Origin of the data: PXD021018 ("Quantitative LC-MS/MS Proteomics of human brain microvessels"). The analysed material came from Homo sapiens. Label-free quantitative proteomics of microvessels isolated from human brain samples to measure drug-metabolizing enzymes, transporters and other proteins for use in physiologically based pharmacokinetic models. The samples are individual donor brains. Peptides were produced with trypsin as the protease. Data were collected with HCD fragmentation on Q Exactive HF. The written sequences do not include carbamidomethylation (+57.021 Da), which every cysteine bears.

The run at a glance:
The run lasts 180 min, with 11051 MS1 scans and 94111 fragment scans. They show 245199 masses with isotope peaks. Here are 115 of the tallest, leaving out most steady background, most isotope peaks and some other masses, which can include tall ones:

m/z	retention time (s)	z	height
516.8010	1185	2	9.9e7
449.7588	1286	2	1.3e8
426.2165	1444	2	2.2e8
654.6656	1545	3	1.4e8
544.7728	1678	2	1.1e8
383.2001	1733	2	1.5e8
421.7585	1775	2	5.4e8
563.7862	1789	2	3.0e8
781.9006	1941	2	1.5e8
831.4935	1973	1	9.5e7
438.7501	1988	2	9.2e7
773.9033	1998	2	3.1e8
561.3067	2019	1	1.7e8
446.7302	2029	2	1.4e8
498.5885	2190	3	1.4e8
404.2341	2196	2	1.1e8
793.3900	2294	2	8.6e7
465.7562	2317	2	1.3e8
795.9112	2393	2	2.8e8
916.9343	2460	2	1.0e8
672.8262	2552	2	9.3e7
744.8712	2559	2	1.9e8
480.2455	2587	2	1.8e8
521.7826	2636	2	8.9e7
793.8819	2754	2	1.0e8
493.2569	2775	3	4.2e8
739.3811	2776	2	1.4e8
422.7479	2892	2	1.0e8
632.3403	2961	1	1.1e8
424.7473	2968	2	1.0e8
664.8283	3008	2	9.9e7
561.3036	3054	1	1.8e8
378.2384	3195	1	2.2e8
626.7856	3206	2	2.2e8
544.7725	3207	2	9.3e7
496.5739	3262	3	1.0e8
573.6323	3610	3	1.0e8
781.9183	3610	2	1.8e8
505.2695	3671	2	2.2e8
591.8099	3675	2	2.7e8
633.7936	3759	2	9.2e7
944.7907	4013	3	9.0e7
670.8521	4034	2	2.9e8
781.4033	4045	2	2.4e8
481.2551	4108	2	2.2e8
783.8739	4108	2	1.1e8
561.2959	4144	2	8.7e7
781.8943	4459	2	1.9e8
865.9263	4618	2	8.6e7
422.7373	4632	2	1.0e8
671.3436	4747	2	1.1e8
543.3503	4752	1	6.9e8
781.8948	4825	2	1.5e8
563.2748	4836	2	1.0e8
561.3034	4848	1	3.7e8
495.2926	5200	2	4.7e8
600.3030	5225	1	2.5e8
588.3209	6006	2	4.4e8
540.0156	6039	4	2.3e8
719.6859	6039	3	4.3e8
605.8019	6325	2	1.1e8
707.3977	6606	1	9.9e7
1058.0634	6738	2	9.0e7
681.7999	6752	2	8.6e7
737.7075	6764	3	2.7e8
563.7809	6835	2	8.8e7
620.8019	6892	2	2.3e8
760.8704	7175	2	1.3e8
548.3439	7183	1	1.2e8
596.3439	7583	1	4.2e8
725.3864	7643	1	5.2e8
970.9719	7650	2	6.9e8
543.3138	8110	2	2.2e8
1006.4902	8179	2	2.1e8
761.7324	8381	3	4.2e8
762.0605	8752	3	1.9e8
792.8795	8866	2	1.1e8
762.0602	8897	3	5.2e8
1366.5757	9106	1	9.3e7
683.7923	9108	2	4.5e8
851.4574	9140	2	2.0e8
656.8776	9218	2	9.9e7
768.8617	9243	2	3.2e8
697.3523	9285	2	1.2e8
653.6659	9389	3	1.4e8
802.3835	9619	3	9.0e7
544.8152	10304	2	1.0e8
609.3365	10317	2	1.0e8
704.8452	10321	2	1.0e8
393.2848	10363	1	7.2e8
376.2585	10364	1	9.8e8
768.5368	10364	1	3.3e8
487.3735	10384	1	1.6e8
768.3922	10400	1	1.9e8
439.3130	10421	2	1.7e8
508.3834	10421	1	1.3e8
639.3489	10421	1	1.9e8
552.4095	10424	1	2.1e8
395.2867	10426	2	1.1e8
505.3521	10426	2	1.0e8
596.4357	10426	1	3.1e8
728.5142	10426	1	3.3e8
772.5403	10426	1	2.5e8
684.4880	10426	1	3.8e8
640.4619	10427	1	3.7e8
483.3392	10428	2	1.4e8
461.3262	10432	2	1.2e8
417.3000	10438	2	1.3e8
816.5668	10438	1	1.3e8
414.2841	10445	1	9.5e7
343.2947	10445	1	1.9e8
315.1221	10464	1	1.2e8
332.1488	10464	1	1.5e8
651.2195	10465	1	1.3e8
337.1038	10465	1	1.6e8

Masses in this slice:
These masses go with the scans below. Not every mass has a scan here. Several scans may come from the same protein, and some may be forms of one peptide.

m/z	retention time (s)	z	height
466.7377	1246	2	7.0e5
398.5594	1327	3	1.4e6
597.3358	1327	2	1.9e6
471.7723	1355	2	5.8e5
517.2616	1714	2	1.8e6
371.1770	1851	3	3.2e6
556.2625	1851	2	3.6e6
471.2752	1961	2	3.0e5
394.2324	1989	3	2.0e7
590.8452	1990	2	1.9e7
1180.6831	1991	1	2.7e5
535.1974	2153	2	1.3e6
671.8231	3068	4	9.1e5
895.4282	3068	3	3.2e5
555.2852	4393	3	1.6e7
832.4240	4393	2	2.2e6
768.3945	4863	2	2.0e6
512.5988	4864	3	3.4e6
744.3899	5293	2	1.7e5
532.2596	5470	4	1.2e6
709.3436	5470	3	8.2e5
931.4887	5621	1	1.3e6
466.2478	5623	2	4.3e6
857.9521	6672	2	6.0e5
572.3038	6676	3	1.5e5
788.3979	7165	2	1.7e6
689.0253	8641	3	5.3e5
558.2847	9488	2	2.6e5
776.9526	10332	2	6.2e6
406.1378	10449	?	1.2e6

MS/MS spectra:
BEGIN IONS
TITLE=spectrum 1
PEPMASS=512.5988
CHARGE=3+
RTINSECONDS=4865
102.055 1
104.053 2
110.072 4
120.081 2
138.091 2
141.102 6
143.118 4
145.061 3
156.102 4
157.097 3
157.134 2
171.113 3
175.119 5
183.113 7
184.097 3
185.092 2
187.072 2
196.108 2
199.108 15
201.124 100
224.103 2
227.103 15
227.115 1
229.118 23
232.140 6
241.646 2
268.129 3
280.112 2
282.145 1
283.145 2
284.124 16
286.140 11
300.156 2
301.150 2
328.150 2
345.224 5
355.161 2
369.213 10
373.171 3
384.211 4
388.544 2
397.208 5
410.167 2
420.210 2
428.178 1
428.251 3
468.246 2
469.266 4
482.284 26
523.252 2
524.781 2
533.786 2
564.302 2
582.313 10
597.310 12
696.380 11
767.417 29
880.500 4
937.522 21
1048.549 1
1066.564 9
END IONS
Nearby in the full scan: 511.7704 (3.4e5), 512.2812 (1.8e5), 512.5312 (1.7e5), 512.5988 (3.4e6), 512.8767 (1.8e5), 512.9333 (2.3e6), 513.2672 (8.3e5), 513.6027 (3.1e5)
Candidate peptides:
1) DLGSPEGIAVDHLGR, 99%
From: Nidogen-1 (NID1, P14543)
Ion assignments: 201.124 a2, 767.417 y7, 482.284 y4, 229.118 b2, 937.522 y9, 284.124 internal-PEG, 199.108 internal-PE-CO, 227.103 internal-PE, 597.310 y5, 286.140 b3, 696.380 y6, 582.313 y11^2+, 1066.564 y10, 232.140 y2, 345.224 y3, 175.119 y1, 397.208 internal-PEGI, 110.072 H immonium, 880.500 y8, 384.211 y7^2+, 143.118 internal-LG-CO, 469.266 y9^2+, 171.113 internal-LG, 145.061 internal-GS, 268.129 b3-H2O, 373.171 b4, 157.097 internal-SP-CO, 241.646 y4^2+, 300.156 internal-EGI, 468.246 internal-PEGIA, 533.786 y10^2+, 355.161 b4-H2O, 185.092 internal-SP, 524.781 y10-H2O^2+, 187.072 internal-EG, 1048.549 y10-H2O, 282.145 internal-EGI-H2O, 102.055 E immonium

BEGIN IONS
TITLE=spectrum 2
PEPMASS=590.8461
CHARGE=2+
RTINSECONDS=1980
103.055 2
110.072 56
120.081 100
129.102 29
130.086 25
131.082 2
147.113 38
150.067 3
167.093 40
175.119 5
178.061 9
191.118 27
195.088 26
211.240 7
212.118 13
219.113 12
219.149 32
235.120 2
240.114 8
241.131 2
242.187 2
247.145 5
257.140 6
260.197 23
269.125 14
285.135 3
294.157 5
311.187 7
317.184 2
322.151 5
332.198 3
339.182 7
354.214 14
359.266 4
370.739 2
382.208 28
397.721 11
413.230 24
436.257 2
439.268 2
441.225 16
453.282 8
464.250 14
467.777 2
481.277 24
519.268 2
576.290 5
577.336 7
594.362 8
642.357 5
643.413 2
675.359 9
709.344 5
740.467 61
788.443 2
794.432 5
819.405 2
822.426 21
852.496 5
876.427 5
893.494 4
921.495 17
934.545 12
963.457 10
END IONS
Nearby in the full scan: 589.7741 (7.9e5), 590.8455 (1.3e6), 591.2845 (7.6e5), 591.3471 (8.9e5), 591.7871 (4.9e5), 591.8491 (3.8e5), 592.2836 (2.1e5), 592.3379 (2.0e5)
Candidate peptides:
1) FVGHPGNLVIK, 99%
From: Nidogen-1 (NID1, P14543)
Ion assignments: 120.081 F immonium, 740.467 y7, 110.072 H immonium, 167.093 internal-GH-CO, 147.113 y1, 219.149 a2, 129.102 y1-H2O, 382.208 internal-PGNL, 195.088 internal-GH, 130.086 y1-NH3, 481.277 internal-PGNLV, 413.230 a4, 260.197 y2, 822.426 b8, 921.495 b9, 441.225 b4, 269.125 internal-PGN, 934.545 y9, 594.362 internal-PGNLVI, 709.344 b7, 294.157 internal-VGH, 247.145 b2, 794.432 a8, 359.266 y3, 242.187 y2-H2O, 439.268 y8^2+, 467.777 y9^2+, 643.413 y6, 235.120 internal-HP, 370.739 y7^2+

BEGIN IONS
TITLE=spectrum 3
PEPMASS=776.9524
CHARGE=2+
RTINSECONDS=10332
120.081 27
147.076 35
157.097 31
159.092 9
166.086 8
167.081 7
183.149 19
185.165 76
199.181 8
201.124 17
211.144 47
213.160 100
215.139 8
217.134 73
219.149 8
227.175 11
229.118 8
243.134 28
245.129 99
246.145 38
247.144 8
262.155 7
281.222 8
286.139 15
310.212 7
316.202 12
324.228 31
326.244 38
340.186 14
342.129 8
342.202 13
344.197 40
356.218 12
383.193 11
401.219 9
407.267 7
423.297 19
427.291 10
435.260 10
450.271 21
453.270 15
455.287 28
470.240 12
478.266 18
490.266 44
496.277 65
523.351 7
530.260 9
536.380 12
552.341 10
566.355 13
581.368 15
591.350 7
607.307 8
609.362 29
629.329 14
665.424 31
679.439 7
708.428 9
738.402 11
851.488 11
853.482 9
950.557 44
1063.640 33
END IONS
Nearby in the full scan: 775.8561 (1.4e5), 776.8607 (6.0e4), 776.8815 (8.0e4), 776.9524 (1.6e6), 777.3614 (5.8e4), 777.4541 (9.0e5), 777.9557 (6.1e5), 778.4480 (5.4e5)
Candidate peptides:
1) VILEPLIGDLPFVGA, 99%
From: Extended synaptotagmin-1 (ESYT1, Q9BSJ8)
Ion assignments: 213.160 b2, 185.165 a2, 496.277 internal-PLIGD, 950.557 b9, 490.266 y5, 344.197 internal-PFV, 246.145 y3, 326.244 b3, 147.076 y2, 1063.640 b10, 324.228 internal-PLI, 665.424 b6, 609.362 internal-PLIGDL, 455.287 b4, 120.081 F immonium, 286.139 internal-IGD, 453.270 internal-ILEP, 340.186 internal-LEP, 356.218 internal-ILE, 383.193 internal-GDLP, 427.291 a4, 552.341 b5, 401.219 internal-PFVG

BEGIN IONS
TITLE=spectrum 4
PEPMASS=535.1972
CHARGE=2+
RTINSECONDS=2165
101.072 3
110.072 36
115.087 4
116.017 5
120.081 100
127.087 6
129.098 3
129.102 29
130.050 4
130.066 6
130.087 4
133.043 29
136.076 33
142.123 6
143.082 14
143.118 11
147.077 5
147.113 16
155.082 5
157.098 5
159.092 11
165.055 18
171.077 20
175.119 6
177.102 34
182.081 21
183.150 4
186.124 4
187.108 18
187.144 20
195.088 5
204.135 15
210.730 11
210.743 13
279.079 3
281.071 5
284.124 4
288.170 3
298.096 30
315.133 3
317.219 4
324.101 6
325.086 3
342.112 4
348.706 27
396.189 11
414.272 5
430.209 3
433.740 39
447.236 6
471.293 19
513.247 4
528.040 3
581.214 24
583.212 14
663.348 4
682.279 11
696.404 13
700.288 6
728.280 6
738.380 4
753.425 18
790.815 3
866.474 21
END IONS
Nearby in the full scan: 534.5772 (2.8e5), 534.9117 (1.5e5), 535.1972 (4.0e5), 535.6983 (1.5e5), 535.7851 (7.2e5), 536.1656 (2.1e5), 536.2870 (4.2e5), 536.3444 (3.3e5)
Candidate peptides:
1) CHPDAFCY, 50%
From: Nidogen-1 (NID1, P14543), if the peptide is right
Ion assignments: 120.081 F immonium, 110.072 H immonium, 136.076 Y immonium, 298.096 b2, 133.043 a1, 581.214 b5, 182.081 y1, 728.280 b6, 700.288 a6, 324.101 y2-H2O, 342.112 y2, 284.124 internal-PDA

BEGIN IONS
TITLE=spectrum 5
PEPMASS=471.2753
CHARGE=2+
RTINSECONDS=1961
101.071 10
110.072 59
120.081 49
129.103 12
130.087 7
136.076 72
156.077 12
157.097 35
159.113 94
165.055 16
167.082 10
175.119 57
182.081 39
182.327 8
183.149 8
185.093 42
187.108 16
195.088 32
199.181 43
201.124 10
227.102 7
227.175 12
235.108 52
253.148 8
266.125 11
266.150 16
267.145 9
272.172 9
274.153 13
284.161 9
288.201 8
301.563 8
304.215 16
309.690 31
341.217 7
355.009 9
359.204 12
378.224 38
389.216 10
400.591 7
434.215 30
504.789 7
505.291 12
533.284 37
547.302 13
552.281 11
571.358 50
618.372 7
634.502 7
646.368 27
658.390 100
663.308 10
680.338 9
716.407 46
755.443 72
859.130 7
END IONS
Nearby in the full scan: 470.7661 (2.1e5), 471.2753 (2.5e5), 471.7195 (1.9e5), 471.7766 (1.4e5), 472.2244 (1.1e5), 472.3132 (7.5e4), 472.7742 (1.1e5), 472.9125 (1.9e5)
Candidate peptides:
1) SVPSVLSPR, 99%
From: Nidogen-1 (NID1, P14543)
Ion assignments: 658.390 y6, 159.113 a2, 755.443 y7, 175.119 y1, 571.358 y5, 378.224 y7^2+, 266.150 b3-H2O, 187.108 b2, 359.204 y3, 272.172 y2, 284.161 b3

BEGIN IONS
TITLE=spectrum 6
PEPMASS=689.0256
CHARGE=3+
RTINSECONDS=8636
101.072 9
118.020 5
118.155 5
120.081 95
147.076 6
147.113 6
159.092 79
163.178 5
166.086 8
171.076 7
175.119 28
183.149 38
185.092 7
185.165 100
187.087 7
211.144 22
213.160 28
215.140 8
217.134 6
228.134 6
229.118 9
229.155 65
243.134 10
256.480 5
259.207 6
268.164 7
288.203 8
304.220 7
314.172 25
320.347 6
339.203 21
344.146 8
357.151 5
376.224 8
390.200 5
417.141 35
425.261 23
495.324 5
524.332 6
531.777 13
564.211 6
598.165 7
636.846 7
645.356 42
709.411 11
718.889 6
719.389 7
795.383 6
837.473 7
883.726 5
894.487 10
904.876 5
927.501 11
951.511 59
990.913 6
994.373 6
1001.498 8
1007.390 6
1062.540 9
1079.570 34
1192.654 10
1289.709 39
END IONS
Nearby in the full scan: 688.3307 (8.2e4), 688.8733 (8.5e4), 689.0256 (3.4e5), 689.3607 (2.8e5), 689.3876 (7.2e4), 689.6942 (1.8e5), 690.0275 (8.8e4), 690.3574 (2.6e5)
Candidate peptides:
1) VLDDWFPLQGGQGQVHLR, 99%
From: Extended synaptotagmin-1 (ESYT1, Q9BSJ8)
Ion assignments: 185.165 a2, 120.081 F immonium, 159.092 W immonium, 951.511 y9, 645.356 y12^2+, 1289.709 y12, 183.149 internal-PL-CO, 417.141 internal-DDW, 1079.570 y10, 213.160 b2, 175.119 y1, 425.261 y3, 211.144 internal-PL, 339.203 internal-PLQ, 531.777 y10-NH3^2+, 709.411 y6, 894.487 y8, 1192.654 y11, 229.118 internal-LD, 1062.540 y10-NH3, 101.072 Q immonium, 344.146 internal-LDD, 288.203 y2, 636.846 y12-NH3^2+, 837.473 y7, 719.389 y13^2+ isotope, 718.889 y13^2+, 564.211 internal-DDWF, 228.134 internal-QV, 524.332 y4

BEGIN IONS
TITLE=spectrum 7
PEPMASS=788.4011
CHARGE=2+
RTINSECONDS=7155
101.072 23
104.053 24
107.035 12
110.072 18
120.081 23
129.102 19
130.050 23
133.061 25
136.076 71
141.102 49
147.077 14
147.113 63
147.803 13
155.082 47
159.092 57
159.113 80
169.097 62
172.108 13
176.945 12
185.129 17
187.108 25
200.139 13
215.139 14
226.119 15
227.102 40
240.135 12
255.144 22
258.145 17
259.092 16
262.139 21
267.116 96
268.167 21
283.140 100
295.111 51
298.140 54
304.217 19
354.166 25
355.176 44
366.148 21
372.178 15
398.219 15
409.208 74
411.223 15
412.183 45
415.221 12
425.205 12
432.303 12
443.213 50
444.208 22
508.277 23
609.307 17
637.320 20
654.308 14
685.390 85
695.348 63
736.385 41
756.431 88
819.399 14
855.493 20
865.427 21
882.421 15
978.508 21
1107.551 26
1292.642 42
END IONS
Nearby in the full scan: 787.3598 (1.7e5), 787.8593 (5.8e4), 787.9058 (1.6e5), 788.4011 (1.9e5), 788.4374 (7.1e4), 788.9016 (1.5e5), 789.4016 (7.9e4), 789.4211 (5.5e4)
Candidate peptides:
1) SVPGQELEVEVFDK, 99%
From: Extended synaptotagmin-1 (ESYT1, Q9BSJ8)
Ion assignments: 283.140 internal-PGQ, 159.113 a2, 409.208 y3, 147.113 y1, 695.348 y12^2+, 169.097 b2-H2O, 412.183 internal-PGQE, 1292.642 y11, 736.385 y6, 1107.551 y9, 187.108 b2, 354.166 internal-ELE-H2O, 508.277 y4, 120.081 F immonium, 101.072 Q immonium, 978.508 y8, 262.139 y2, 865.427 y7, 637.320 y5, 129.102 y1-H2O, 609.307 y10-H2O^2+, 372.178 internal-ELE, 654.308 internal-PGQELE

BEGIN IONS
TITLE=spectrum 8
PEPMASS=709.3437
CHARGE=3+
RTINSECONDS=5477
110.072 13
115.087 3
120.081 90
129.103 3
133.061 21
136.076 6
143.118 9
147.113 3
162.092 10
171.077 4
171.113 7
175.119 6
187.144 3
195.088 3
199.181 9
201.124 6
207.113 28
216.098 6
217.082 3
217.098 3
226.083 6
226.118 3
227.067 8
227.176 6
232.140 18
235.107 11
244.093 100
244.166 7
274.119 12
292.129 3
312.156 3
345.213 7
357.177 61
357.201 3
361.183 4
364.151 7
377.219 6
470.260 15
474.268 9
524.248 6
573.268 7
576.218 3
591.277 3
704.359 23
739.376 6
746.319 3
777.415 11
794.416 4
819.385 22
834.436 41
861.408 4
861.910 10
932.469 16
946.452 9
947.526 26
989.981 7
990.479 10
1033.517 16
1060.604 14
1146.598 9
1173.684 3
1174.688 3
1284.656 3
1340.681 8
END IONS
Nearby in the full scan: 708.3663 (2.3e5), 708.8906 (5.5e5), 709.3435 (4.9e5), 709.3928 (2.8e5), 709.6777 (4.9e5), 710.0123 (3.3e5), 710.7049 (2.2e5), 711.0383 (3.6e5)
Candidate peptides:
1) FSGIDEHGHLTIDTELEGR, 99%
From: Nidogen-1 (NID1, P14543)
Ion assignments: 120.081 F immonium, 207.113 a2, 704.359 y6, 819.385 y7, 232.140 y2, 1033.517 y9, 932.469 y8, 110.072 H immonium, 274.119 b3-H2O, 235.107 b2, 990.479 y18^2+ isotope, 1146.598 y10, 474.268 y4, 143.118 internal-GI-CO, 1340.681 y12, 989.981 y18^2+, 171.113 internal-GI, 175.119 y1, 739.376 y13^2+, 361.183 y3, 861.408 y15^2+, 292.129 b3, 217.098 b2-H2O, 217.082 internal-DT, 195.088 internal-HG
Looks chimeric with: DQLLLGPTYATPK [z=2] - 147.113 y1, 244.093 b2, 244.166 y2, 345.213 y3, 357.177 b3, 470.260 b4, 777.415 y7, 834.436 y8, 947.526 y9, 1060.604 y10, 1173.684 y11

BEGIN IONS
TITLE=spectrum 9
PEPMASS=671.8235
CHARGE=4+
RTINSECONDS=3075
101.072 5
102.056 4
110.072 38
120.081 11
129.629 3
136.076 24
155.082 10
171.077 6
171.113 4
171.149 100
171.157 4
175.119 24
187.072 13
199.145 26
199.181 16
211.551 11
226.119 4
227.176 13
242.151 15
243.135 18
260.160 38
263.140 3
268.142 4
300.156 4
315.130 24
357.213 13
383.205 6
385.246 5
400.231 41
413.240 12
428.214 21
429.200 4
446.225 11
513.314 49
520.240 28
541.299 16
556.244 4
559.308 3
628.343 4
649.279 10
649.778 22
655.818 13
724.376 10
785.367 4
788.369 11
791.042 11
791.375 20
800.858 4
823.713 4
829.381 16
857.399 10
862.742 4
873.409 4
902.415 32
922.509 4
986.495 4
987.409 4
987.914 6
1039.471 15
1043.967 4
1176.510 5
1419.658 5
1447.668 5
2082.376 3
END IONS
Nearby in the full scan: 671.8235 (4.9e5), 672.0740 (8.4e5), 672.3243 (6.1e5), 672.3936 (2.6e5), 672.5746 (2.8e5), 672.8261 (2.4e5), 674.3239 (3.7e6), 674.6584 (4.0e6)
Candidate peptides:
1) VVDQRPINYCETGLHNCDIPQR, 99%
From: Nidogen-1 (NID1, P14543)
Ion assignments: 171.149 a2, 513.314 y4, 400.231 y3, 110.072 H immonium, 902.415 y7, 520.240 y8^2+, 199.145 b2, 175.119 y1, 136.076 Y immonium, 791.375 y19^3+ isotope, 829.381 y20^3+, 1039.471 y8, 655.818 y11^2+, 788.369 y6, 791.042 y19^3+, 383.205 y3-NH3, 101.072 Q immonium, 628.343 y5, 226.119 internal-PQ, 102.056 E immonium, 1043.967 y17^2+, 171.113 internal-GL, 922.509 b8

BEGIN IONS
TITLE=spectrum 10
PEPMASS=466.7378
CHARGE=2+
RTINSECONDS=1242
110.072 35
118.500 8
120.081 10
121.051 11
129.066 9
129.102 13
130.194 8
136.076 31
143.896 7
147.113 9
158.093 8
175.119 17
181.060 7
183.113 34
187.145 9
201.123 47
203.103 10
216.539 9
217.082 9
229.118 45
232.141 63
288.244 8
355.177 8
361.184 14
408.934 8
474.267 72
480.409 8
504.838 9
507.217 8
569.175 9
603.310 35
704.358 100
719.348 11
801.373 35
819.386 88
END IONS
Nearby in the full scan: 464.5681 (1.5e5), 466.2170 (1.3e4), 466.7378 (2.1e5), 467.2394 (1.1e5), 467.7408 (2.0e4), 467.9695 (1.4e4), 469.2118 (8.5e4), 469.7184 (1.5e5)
Compared with scan 8, the neutral mass is about 1193.55 Da lighter. Recurring here: scan 8's y1, y2, y3, y4, y6 and y7.
Candidate peptides:
1) IDTELEGR, 99%
From: Nidogen-1 (NID1, P14543)
Ion assignments: 704.358 y6, 819.386 y7, 474.267 y4, 232.141 y2, 201.123 a2, 229.118 b2, 801.373 y7-H2O, 603.310 y5, 175.119 y1, 361.184 y3, 217.082 internal-DT, 158.093 y1-NH3

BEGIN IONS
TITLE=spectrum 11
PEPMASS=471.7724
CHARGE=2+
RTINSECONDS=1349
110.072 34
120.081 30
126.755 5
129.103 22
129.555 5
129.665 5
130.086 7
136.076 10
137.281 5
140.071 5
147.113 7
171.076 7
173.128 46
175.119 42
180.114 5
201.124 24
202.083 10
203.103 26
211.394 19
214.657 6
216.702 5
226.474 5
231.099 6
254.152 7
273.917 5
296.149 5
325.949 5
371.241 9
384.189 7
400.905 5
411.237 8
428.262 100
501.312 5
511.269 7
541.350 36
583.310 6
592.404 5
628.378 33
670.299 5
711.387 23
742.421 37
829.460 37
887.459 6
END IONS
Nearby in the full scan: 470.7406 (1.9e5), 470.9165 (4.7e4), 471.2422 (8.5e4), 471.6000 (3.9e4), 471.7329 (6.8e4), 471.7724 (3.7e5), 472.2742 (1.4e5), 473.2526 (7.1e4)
Candidate peptides:
1) LSNSIGPVR, 99%
From: Nidogen-1 (NID1, P14543)
Ion assignments: 428.262 y4, 173.128 a2, 175.119 y1, 742.421 y7, 829.460 y8, 541.350 y5, 628.378 y6, 201.124 b2, 202.083 internal-SN, 371.241 y3, 411.237 y4-NH3, 254.152 internal-GPV, 384.189 b4-H2O

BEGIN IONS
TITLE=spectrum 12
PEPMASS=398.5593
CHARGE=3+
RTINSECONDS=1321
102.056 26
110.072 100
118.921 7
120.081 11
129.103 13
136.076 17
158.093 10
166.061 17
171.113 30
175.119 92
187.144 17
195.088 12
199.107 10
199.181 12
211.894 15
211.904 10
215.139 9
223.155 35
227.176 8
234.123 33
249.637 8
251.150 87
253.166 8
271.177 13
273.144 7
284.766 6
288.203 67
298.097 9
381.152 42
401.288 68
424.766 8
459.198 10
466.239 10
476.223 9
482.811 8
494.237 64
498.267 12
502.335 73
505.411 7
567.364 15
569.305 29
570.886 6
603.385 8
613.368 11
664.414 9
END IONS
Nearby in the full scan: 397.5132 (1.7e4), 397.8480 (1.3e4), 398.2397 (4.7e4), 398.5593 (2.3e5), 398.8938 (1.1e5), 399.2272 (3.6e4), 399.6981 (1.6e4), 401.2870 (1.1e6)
Candidate peptides:
1) LHGGEPTTIIR, 99%
From: Nidogen-1 (NID1, P14543)
Ion assignments: 110.072 H immonium, 175.119 y1, 251.150 b2, 502.335 y4, 401.288 y3, 288.203 y2, 494.237 b5, 381.152 internal-HGGE, 223.155 a2, 171.113 internal-PT-CO, 102.056 E immonium, 187.144 internal-TI-CO, 271.177 y2-NH3, 199.181 internal-II-CO, 195.088 internal-HG, 158.093 y1-NH3, 466.239 a5, 199.107 internal-PT, 215.139 internal-TI, 476.223 b5-H2O, 227.176 internal-II, 603.385 y5

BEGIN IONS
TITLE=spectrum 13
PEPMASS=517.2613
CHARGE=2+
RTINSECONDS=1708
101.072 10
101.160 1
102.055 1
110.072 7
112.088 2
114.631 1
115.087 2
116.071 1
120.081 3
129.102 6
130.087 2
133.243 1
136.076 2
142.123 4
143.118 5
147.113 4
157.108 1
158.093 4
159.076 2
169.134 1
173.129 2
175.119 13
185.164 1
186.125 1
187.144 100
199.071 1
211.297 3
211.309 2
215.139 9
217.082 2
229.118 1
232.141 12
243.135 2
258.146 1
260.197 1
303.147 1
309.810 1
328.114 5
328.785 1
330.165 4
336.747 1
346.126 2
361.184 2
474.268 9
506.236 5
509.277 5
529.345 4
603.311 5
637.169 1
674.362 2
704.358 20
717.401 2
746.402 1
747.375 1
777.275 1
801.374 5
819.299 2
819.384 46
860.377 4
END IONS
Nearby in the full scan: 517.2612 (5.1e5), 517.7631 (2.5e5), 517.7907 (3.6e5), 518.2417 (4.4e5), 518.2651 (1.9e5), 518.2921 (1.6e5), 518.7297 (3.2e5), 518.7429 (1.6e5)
Relative to scan 10, this peptide measures about 101.05 Da heavier. Recurring here: scan 10's y1, y2, y3, y4, y5, y6 and y7. Shifted by that mass: scan 10's b2 to 330.165 (b3 here).
Candidate peptides:
1) TIDTELEGR, 99%
From: Nidogen-1 (NID1, P14543)
Ion assignments: 187.144 a2, 819.384 y7, 704.358 y6, 175.119 y1, 232.141 y2, 215.139 b2, 474.268 y4, 801.374 y7-H2O, 328.114 internal-DTE-H2O, 603.311 y5, 330.165 b3, 158.093 y1-NH3, 346.126 internal-DTE, 217.082 internal-DT, 361.184 y3, 112.088 R-NH3 immonium, 243.135 internal-EL, 102.055 E immonium, 229.118 internal-ID, 157.108 y1-H2O, 199.071 internal-DT-H2O

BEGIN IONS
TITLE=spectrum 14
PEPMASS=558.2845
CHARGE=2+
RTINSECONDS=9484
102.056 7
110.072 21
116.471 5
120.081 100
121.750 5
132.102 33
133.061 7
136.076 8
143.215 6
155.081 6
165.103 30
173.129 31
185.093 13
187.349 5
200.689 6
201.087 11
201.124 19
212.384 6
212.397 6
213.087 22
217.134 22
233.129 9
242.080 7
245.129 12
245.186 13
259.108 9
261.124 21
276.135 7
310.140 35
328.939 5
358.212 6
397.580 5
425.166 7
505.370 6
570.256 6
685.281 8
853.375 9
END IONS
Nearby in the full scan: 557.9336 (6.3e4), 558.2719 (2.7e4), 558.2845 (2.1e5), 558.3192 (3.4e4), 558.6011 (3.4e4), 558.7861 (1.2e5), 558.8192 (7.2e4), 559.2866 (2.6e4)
Candidate peptides:
1) DPPDPYVSLL, 99%
From: Extended synaptotagmin-1 (ESYT1, Q9BSJ8)
Ion assignments: 310.140 b3, 132.102 y1, 213.087 b2, 185.093 a2, 245.186 y2, 853.375 b8-H2O, 685.281 b6, 136.076 Y immonium, 425.166 b4, 570.256 internal-PPDPY

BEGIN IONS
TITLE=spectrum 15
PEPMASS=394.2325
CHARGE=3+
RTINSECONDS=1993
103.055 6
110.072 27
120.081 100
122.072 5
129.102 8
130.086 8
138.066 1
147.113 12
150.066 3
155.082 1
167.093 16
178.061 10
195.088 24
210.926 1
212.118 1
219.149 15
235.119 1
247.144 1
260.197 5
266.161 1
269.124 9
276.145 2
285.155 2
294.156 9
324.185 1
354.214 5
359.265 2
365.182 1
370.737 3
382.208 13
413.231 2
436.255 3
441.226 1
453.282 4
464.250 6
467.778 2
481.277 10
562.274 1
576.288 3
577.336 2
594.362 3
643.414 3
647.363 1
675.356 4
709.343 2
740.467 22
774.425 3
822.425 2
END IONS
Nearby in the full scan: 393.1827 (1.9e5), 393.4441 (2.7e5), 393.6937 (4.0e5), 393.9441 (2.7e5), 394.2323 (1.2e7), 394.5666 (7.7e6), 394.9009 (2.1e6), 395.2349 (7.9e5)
The same neutral mass as scan 2, at another charge and at about the same time. Recurring here: that scan's b8, y1, y2, y3, y6, y7, y7^2+ and y9^2+.
Candidate peptides:
1) FVGHPGNLVIK, 99%
From: Nidogen-1 (NID1, P14543)
Ion assignments: 120.081 F immonium, 110.072 H immonium, 195.088 internal-GH, 740.467 y7, 167.093 internal-GH-CO, 219.149 a2, 382.208 internal-PGNL, 147.113 y1, 481.277 internal-PGNLV, 294.156 internal-VGH, 269.124 internal-PGN, 130.086 y1-NH3, 129.102 y1-H2O, 260.197 y2, 370.737 y7^2+, 594.362 internal-PGNLVI, 643.414 y6, 285.155 internal-GNL, 359.265 y3, 413.231 a4, 822.425 b8, 709.343 b7, 467.778 y9^2+, 155.082 internal-PG, 235.119 internal-HP, 441.226 b4, 247.144 b2

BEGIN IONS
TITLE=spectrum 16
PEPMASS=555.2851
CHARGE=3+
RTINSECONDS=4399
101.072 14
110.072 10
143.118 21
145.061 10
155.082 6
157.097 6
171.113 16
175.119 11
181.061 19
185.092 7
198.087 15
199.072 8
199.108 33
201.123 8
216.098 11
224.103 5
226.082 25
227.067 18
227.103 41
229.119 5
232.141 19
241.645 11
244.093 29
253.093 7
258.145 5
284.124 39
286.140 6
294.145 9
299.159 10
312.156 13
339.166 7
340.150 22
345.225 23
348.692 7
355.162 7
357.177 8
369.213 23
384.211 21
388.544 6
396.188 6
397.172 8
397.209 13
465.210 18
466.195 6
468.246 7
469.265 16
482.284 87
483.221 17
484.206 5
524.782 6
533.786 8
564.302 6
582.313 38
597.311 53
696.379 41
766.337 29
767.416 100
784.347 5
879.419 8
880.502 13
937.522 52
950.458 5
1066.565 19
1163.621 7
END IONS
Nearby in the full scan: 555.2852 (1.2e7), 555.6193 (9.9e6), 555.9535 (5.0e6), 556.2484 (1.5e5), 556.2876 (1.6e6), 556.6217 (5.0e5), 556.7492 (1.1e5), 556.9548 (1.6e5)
Compared with scan 1, this peptide measures about 128.06 Da heavier. Shared peaks include scan 1's y7, y7^2+, y8, y9, y9^2+, y10, y10^2+ and y11^2+. Moved by the same mass: that scan's b2 to 357.177 (b3 here).
Candidate peptides:
1) QDLGSPEGIAVDHLGR, 99%
From: Nidogen-1 (NID1, P14543)
Ion assignments: 767.416 y7, 482.284 y4, 597.311 y5, 937.522 y9, 227.103 internal-PE, 696.379 y6, 284.124 internal-PEG, 582.313 y11^2+, 199.108 internal-PE-CO, 244.093 b2, 766.337 b8-H2O, 226.082 b2-H2O, 345.225 y3, 340.150 b3-NH3, 143.118 internal-LG-CO, 384.211 y7^2+, 1066.565 y10, 232.141 y2, 227.067 b2-NH3, 483.221 b5-H2O, 171.113 internal-LG, 469.265 y9^2+, 101.072 a1, 397.209 internal-PEGI, 880.502 y8, 216.098 a2, 241.645 y4^2+, 175.119 y1, 110.072 H immonium, 145.061 internal-GS, 299.159 y5^2+, 879.419 b9-H2O, 533.786 y10^2+, 397.172 b4-NH3, 201.123 internal-DL-CO, 357.177 b3, 348.692 y6^2+, 468.246 internal-PEGIA, 253.093 internal-DH, 185.092 internal-SP, 1163.621 y11, 339.166 b3-H2O, 286.140 internal-DLG, 157.097 internal-SP-CO, 524.782 y10-H2O^2+, 396.188 b4-H2O, 950.458 b10-H2O, 784.347 b8, 258.145 internal-LGS, 229.119 internal-DL, 484.206 b5-NH3

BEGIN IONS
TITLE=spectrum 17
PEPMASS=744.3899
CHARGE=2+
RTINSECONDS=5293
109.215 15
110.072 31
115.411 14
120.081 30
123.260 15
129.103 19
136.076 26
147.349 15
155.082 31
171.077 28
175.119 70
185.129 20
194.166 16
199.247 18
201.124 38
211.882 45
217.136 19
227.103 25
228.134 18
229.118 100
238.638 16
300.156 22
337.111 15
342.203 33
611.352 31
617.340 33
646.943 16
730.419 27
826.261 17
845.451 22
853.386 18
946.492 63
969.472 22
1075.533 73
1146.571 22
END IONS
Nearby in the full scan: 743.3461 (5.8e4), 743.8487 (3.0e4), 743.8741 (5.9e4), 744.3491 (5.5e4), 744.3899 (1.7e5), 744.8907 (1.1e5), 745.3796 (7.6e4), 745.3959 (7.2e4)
Candidate peptides:
1) LDLAETDLSQGVAR, 99%
From: Extended synaptotagmin-1 (ESYT1, Q9BSJ8)
Ion assignments: 229.118 b2, 1075.533 y10, 175.119 y1, 946.492 y9, 201.124 a2, 617.340 y6, 342.203 b3, 730.419 y7, 300.156 internal-DLA, 845.451 y8, 1146.571 y11, 185.129 internal-LA, 228.134 internal-GVA

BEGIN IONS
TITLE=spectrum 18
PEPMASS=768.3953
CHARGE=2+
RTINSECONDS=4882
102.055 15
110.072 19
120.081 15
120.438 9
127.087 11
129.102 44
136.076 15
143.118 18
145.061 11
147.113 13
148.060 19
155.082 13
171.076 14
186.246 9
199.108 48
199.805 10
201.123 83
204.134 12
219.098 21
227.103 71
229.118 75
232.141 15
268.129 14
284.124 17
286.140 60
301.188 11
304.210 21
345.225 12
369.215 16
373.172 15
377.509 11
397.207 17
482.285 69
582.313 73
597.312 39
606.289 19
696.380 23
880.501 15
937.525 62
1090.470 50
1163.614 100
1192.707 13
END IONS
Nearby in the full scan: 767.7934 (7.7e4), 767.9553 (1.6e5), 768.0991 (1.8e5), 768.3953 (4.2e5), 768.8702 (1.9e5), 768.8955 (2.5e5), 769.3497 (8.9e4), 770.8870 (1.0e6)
Same neutral mass as scan 1, at another charge and at about the same time. The peaks in common include scan 1's y2, y3, y4, y5, y6, y8, y9 and y11^2+.
Candidate peptides:
1) DLGSPEGIAVDHLGR, 99%
From: Nidogen-1 (NID1, P14543)
Ion assignments: 1163.614 y11, 201.123 a2, 229.118 b2, 582.313 y11^2+, 227.103 internal-PE, 482.285 y4, 937.525 y9, 286.140 b3, 199.108 internal-PE-CO, 597.312 y5, 696.380 y6, 110.072 H immonium, 284.124 internal-PEG, 397.207 internal-PEGI, 373.172 b4, 880.501 y8, 232.141 y2, 102.055 E immonium, 268.129 b3-H2O, 345.225 y3, 145.061 internal-GS

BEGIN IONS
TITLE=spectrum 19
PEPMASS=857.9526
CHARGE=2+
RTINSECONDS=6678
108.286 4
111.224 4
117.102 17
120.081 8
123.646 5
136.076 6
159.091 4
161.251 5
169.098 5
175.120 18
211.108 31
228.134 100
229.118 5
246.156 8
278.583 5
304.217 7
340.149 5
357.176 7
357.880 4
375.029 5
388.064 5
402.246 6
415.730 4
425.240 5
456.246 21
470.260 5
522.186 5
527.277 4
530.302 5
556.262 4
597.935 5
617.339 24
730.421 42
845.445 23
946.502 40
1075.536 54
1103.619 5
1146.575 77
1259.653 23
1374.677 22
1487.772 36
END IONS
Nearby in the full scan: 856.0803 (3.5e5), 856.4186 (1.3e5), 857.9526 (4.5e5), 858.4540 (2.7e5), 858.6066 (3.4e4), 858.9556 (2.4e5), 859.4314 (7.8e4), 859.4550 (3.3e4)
Relative to scan 17, this peptide measures about 227.13 Da heavier. Shared peaks include scan 17's y1, y6, y7, y8, y9, y10 and y11. Shifted by that mass: scan 17's b2 to 456.246 (b4 here).
Candidate peptides:
1) VQLDLAETDLSQGVAR, 99%
From: Extended synaptotagmin-1 (ESYT1, Q9BSJ8)
Ion assignments: 228.134 b2, 1146.575 y11, 1075.536 y10, 730.421 y7, 946.502 y9, 1487.772 y14, 211.108 b2-NH3, 617.339 y6, 845.445 y8, 1259.653 y12, 1374.677 y13, 456.246 b4, 175.120 y1, 246.156 y2, 357.176 internal-QLD, 402.246 y4, 470.260 internal-QLDL, 530.302 y5, 229.118 internal-LD

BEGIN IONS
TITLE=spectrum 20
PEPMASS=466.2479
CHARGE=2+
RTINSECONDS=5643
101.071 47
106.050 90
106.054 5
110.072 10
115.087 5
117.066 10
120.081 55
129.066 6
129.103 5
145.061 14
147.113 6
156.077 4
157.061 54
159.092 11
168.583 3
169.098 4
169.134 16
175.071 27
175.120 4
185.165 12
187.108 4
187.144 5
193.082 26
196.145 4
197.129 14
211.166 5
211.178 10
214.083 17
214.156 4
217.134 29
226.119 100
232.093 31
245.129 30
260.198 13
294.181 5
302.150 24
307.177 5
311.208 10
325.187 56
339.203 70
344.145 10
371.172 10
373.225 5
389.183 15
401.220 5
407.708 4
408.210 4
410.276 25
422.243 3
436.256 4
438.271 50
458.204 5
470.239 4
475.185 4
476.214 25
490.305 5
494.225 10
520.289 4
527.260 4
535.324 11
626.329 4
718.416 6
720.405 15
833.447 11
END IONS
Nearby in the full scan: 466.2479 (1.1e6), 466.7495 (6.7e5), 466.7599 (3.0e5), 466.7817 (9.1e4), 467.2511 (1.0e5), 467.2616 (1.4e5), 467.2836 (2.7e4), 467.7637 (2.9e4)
Candidate peptides:
1) VPQIPFGSS, 99%
From: Nidogen-1 (NID1, P14543)
Ion assignments: 106.050 y1, 339.203 internal-PQI, 325.187 b3, 120.081 F immonium, 438.271 b4, 101.071 Q immonium, 232.093 y3-H2O, 175.071 y2-H2O, 193.082 y2, 476.214 y5-H2O, 410.276 a4, 302.150 internal-PFG, 169.134 a2, 389.183 internal-PFGS, 197.129 b2, 535.324 b5, 494.225 y5, 307.177 b3-H2O, 436.256 internal-PQIP

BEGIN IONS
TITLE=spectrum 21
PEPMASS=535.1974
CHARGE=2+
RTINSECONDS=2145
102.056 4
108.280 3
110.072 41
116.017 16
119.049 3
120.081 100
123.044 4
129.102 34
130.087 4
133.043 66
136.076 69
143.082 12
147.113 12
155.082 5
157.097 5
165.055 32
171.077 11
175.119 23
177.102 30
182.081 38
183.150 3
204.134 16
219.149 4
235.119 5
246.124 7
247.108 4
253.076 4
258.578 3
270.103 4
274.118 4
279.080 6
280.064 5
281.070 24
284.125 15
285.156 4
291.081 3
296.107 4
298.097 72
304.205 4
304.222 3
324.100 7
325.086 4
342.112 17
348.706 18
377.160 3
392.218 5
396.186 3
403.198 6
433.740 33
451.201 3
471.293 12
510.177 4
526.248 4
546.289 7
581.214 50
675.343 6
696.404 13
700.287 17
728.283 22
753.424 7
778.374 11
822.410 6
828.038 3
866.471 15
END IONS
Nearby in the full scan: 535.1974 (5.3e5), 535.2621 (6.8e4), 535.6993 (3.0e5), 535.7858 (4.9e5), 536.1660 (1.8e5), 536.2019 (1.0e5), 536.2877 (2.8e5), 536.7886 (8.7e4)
Candidate peptides:
1) CHPDAFCY, 98%
From: Nidogen-1 (NID1, P14543)
Ion assignments: 120.081 F immonium, 298.097 b2, 136.076 Y immonium, 133.043 a1, 581.214 b5, 110.072 H immonium, 182.081 y1, 728.283 b6, 700.287 a6, 342.112 y2, 284.125 internal-PDA, 324.100 y2-H2O, 235.119 internal-HP, 270.103 a2, 510.177 b4

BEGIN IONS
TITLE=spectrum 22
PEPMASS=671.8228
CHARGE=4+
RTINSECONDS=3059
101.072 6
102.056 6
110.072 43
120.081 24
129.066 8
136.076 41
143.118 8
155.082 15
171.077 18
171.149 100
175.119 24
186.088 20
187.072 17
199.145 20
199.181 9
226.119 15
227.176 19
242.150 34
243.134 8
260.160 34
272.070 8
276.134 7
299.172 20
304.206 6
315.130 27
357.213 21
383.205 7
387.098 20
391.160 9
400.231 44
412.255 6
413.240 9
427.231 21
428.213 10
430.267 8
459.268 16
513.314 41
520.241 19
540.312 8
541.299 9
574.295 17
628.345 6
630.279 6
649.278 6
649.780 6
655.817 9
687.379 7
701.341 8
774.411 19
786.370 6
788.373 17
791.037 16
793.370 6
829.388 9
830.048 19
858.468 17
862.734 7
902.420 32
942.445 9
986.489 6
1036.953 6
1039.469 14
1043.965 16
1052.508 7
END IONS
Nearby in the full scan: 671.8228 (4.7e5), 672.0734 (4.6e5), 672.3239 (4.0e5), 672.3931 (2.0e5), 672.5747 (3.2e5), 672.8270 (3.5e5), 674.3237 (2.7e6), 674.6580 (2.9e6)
The same precursor as scan 9 and at about the same time. Shared peaks include that scan's y6, y7, y8, y8^2+, y11^2+, y17^2+, y19^3+ and y20^3+.
Candidate peptides:
1) VVDQRPINYCETGLHNCDIPQR, 99%
From: Nidogen-1 (NID1, P14543)
Ion assignments: 171.149 a2, 400.231 y3, 110.072 H immonium, 513.314 y4, 136.076 Y immonium, 902.420 y7, 175.119 y1, 199.145 b2, 520.241 y8^2+, 788.373 y6, 1043.965 y17^2+, 791.037 y19^3+, 226.119 internal-PQ, 1039.469 y8, 655.817 y11^2+, 829.388 y20^3+, 383.205 y3-NH3, 628.345 y5, 102.056 E immonium, 101.072 Q immonium

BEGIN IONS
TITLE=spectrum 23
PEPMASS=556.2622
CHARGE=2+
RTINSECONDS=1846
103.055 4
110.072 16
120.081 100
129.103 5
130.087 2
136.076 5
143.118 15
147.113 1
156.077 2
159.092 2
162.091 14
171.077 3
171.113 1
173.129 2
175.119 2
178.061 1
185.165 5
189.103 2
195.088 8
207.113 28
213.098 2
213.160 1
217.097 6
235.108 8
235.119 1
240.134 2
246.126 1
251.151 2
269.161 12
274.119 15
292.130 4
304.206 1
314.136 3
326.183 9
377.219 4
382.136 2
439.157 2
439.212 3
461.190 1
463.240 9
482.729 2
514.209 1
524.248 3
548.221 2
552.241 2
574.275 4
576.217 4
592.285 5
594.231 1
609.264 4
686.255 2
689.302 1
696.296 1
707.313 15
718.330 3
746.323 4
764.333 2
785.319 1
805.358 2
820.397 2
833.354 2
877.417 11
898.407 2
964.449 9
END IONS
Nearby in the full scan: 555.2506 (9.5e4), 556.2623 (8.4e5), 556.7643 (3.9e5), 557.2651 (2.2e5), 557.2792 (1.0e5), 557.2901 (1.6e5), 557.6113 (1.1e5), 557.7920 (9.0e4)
Compared with scan 8, the neutral mass is about 1014.50 Da lighter. Shared peaks include that scan's b2 and b3. Moved by the same mass, divided by the ion's charge: scan 8's y12 to 326.183 (y3 here), y18^2+ to 482.729 (y9^2+ here).
Candidate peptides:
1) FSGIDEHGHL, 99%
From: Nidogen-1 (NID1, P14543)
Ion assignments: 120.081 F immonium, 207.113 a2, 110.072 H immonium, 707.313 y6, 143.118 internal-GI-CO, 274.119 b3-H2O, 269.161 y2, 877.417 y8, 463.240 y4, 964.449 y9, 326.183 y3, 235.108 b2, 195.088 internal-HG, 217.097 b2-H2O, 592.285 y5, 292.130 b3, 574.275 y5-H2O, 439.212 y8^2+, 251.151 y2-H2O, 382.136 internal-DEH, 482.729 y9^2+, 439.157 internal-DEHG, 820.397 y7, 461.190 internal-EHGH, 689.302 y6-H2O, 171.113 internal-GI

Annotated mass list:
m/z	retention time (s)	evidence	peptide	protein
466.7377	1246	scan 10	IDTELEGR	NID1
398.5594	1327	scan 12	LHGGEPTTIIR	NID1
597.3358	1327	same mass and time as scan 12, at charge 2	LHGGEPTTIIR	NID1
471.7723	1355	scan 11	LSNSIGPVR	NID1
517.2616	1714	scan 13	TIDTELEGR	NID1
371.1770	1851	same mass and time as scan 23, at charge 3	FSGIDEHGHL	NID1
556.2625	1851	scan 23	FSGIDEHGHL	NID1
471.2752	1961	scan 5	SVPSVLSPR	NID1
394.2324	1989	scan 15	FVGHPGNLVIK	NID1
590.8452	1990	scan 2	FVGHPGNLVIK	NID1
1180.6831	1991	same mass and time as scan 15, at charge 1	FVGHPGNLVIK	NID1
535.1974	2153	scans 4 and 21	CHPDAFCY	NID1
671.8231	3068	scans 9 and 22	VVDQRPINYCETGLHNCDIPQR	NID1
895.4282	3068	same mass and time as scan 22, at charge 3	VVDQRPINYCETGLHNCDIPQR	NID1
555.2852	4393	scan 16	QDLGSPEGIAVDHLGR	NID1
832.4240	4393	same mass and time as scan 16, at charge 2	QDLGSPEGIAVDHLGR	NID1
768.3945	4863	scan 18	DLGSPEGIAVDHLGR	NID1
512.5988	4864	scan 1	DLGSPEGIAVDHLGR	NID1
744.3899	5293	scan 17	LDLAETDLSQGVAR	ESYT1
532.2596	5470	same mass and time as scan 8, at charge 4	FSGIDEHGHLTIDTELEGR	NID1
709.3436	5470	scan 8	FSGIDEHGHLTIDTELEGR	NID1
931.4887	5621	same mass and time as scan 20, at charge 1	VPQIPFGSS	NID1
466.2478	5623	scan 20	VPQIPFGSS	NID1
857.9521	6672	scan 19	VQLDLAETDLSQGVAR	ESYT1
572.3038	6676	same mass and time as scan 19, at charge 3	VQLDLAETDLSQGVAR	ESYT1
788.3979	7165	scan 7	SVPGQELEVEVFDK	ESYT1
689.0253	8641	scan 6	VLDDWFPLQGGQGQVHLR	ESYT1
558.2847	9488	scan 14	DPPDPYVSLL	ESYT1
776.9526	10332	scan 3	VILEPLIGDLPFVGA	ESYT1
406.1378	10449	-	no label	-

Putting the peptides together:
- Scans 1, 2, 5, 8, 9, 10, 11, 12, 13, 15, 16, 18, 20, 21, 22 and 23: 13 peptides of Nidogen-1 (NID1, P14543). These scans cover residues 327-335, 524-534, 537-564, 653-661, 753-774, 811-818 and 1007-1033 of its 1247 residues. Scan 4 may belong here too.
- Scans 3, 6, 7, 14, 17 and 19: 6 peptides of Extended synaptotagmin-1 (ESYT1, Q9BSJ8). These scans cover residues 245-259, 428-445, 710-723, 1004-1013 and 1076-1091 of its 1104 residues.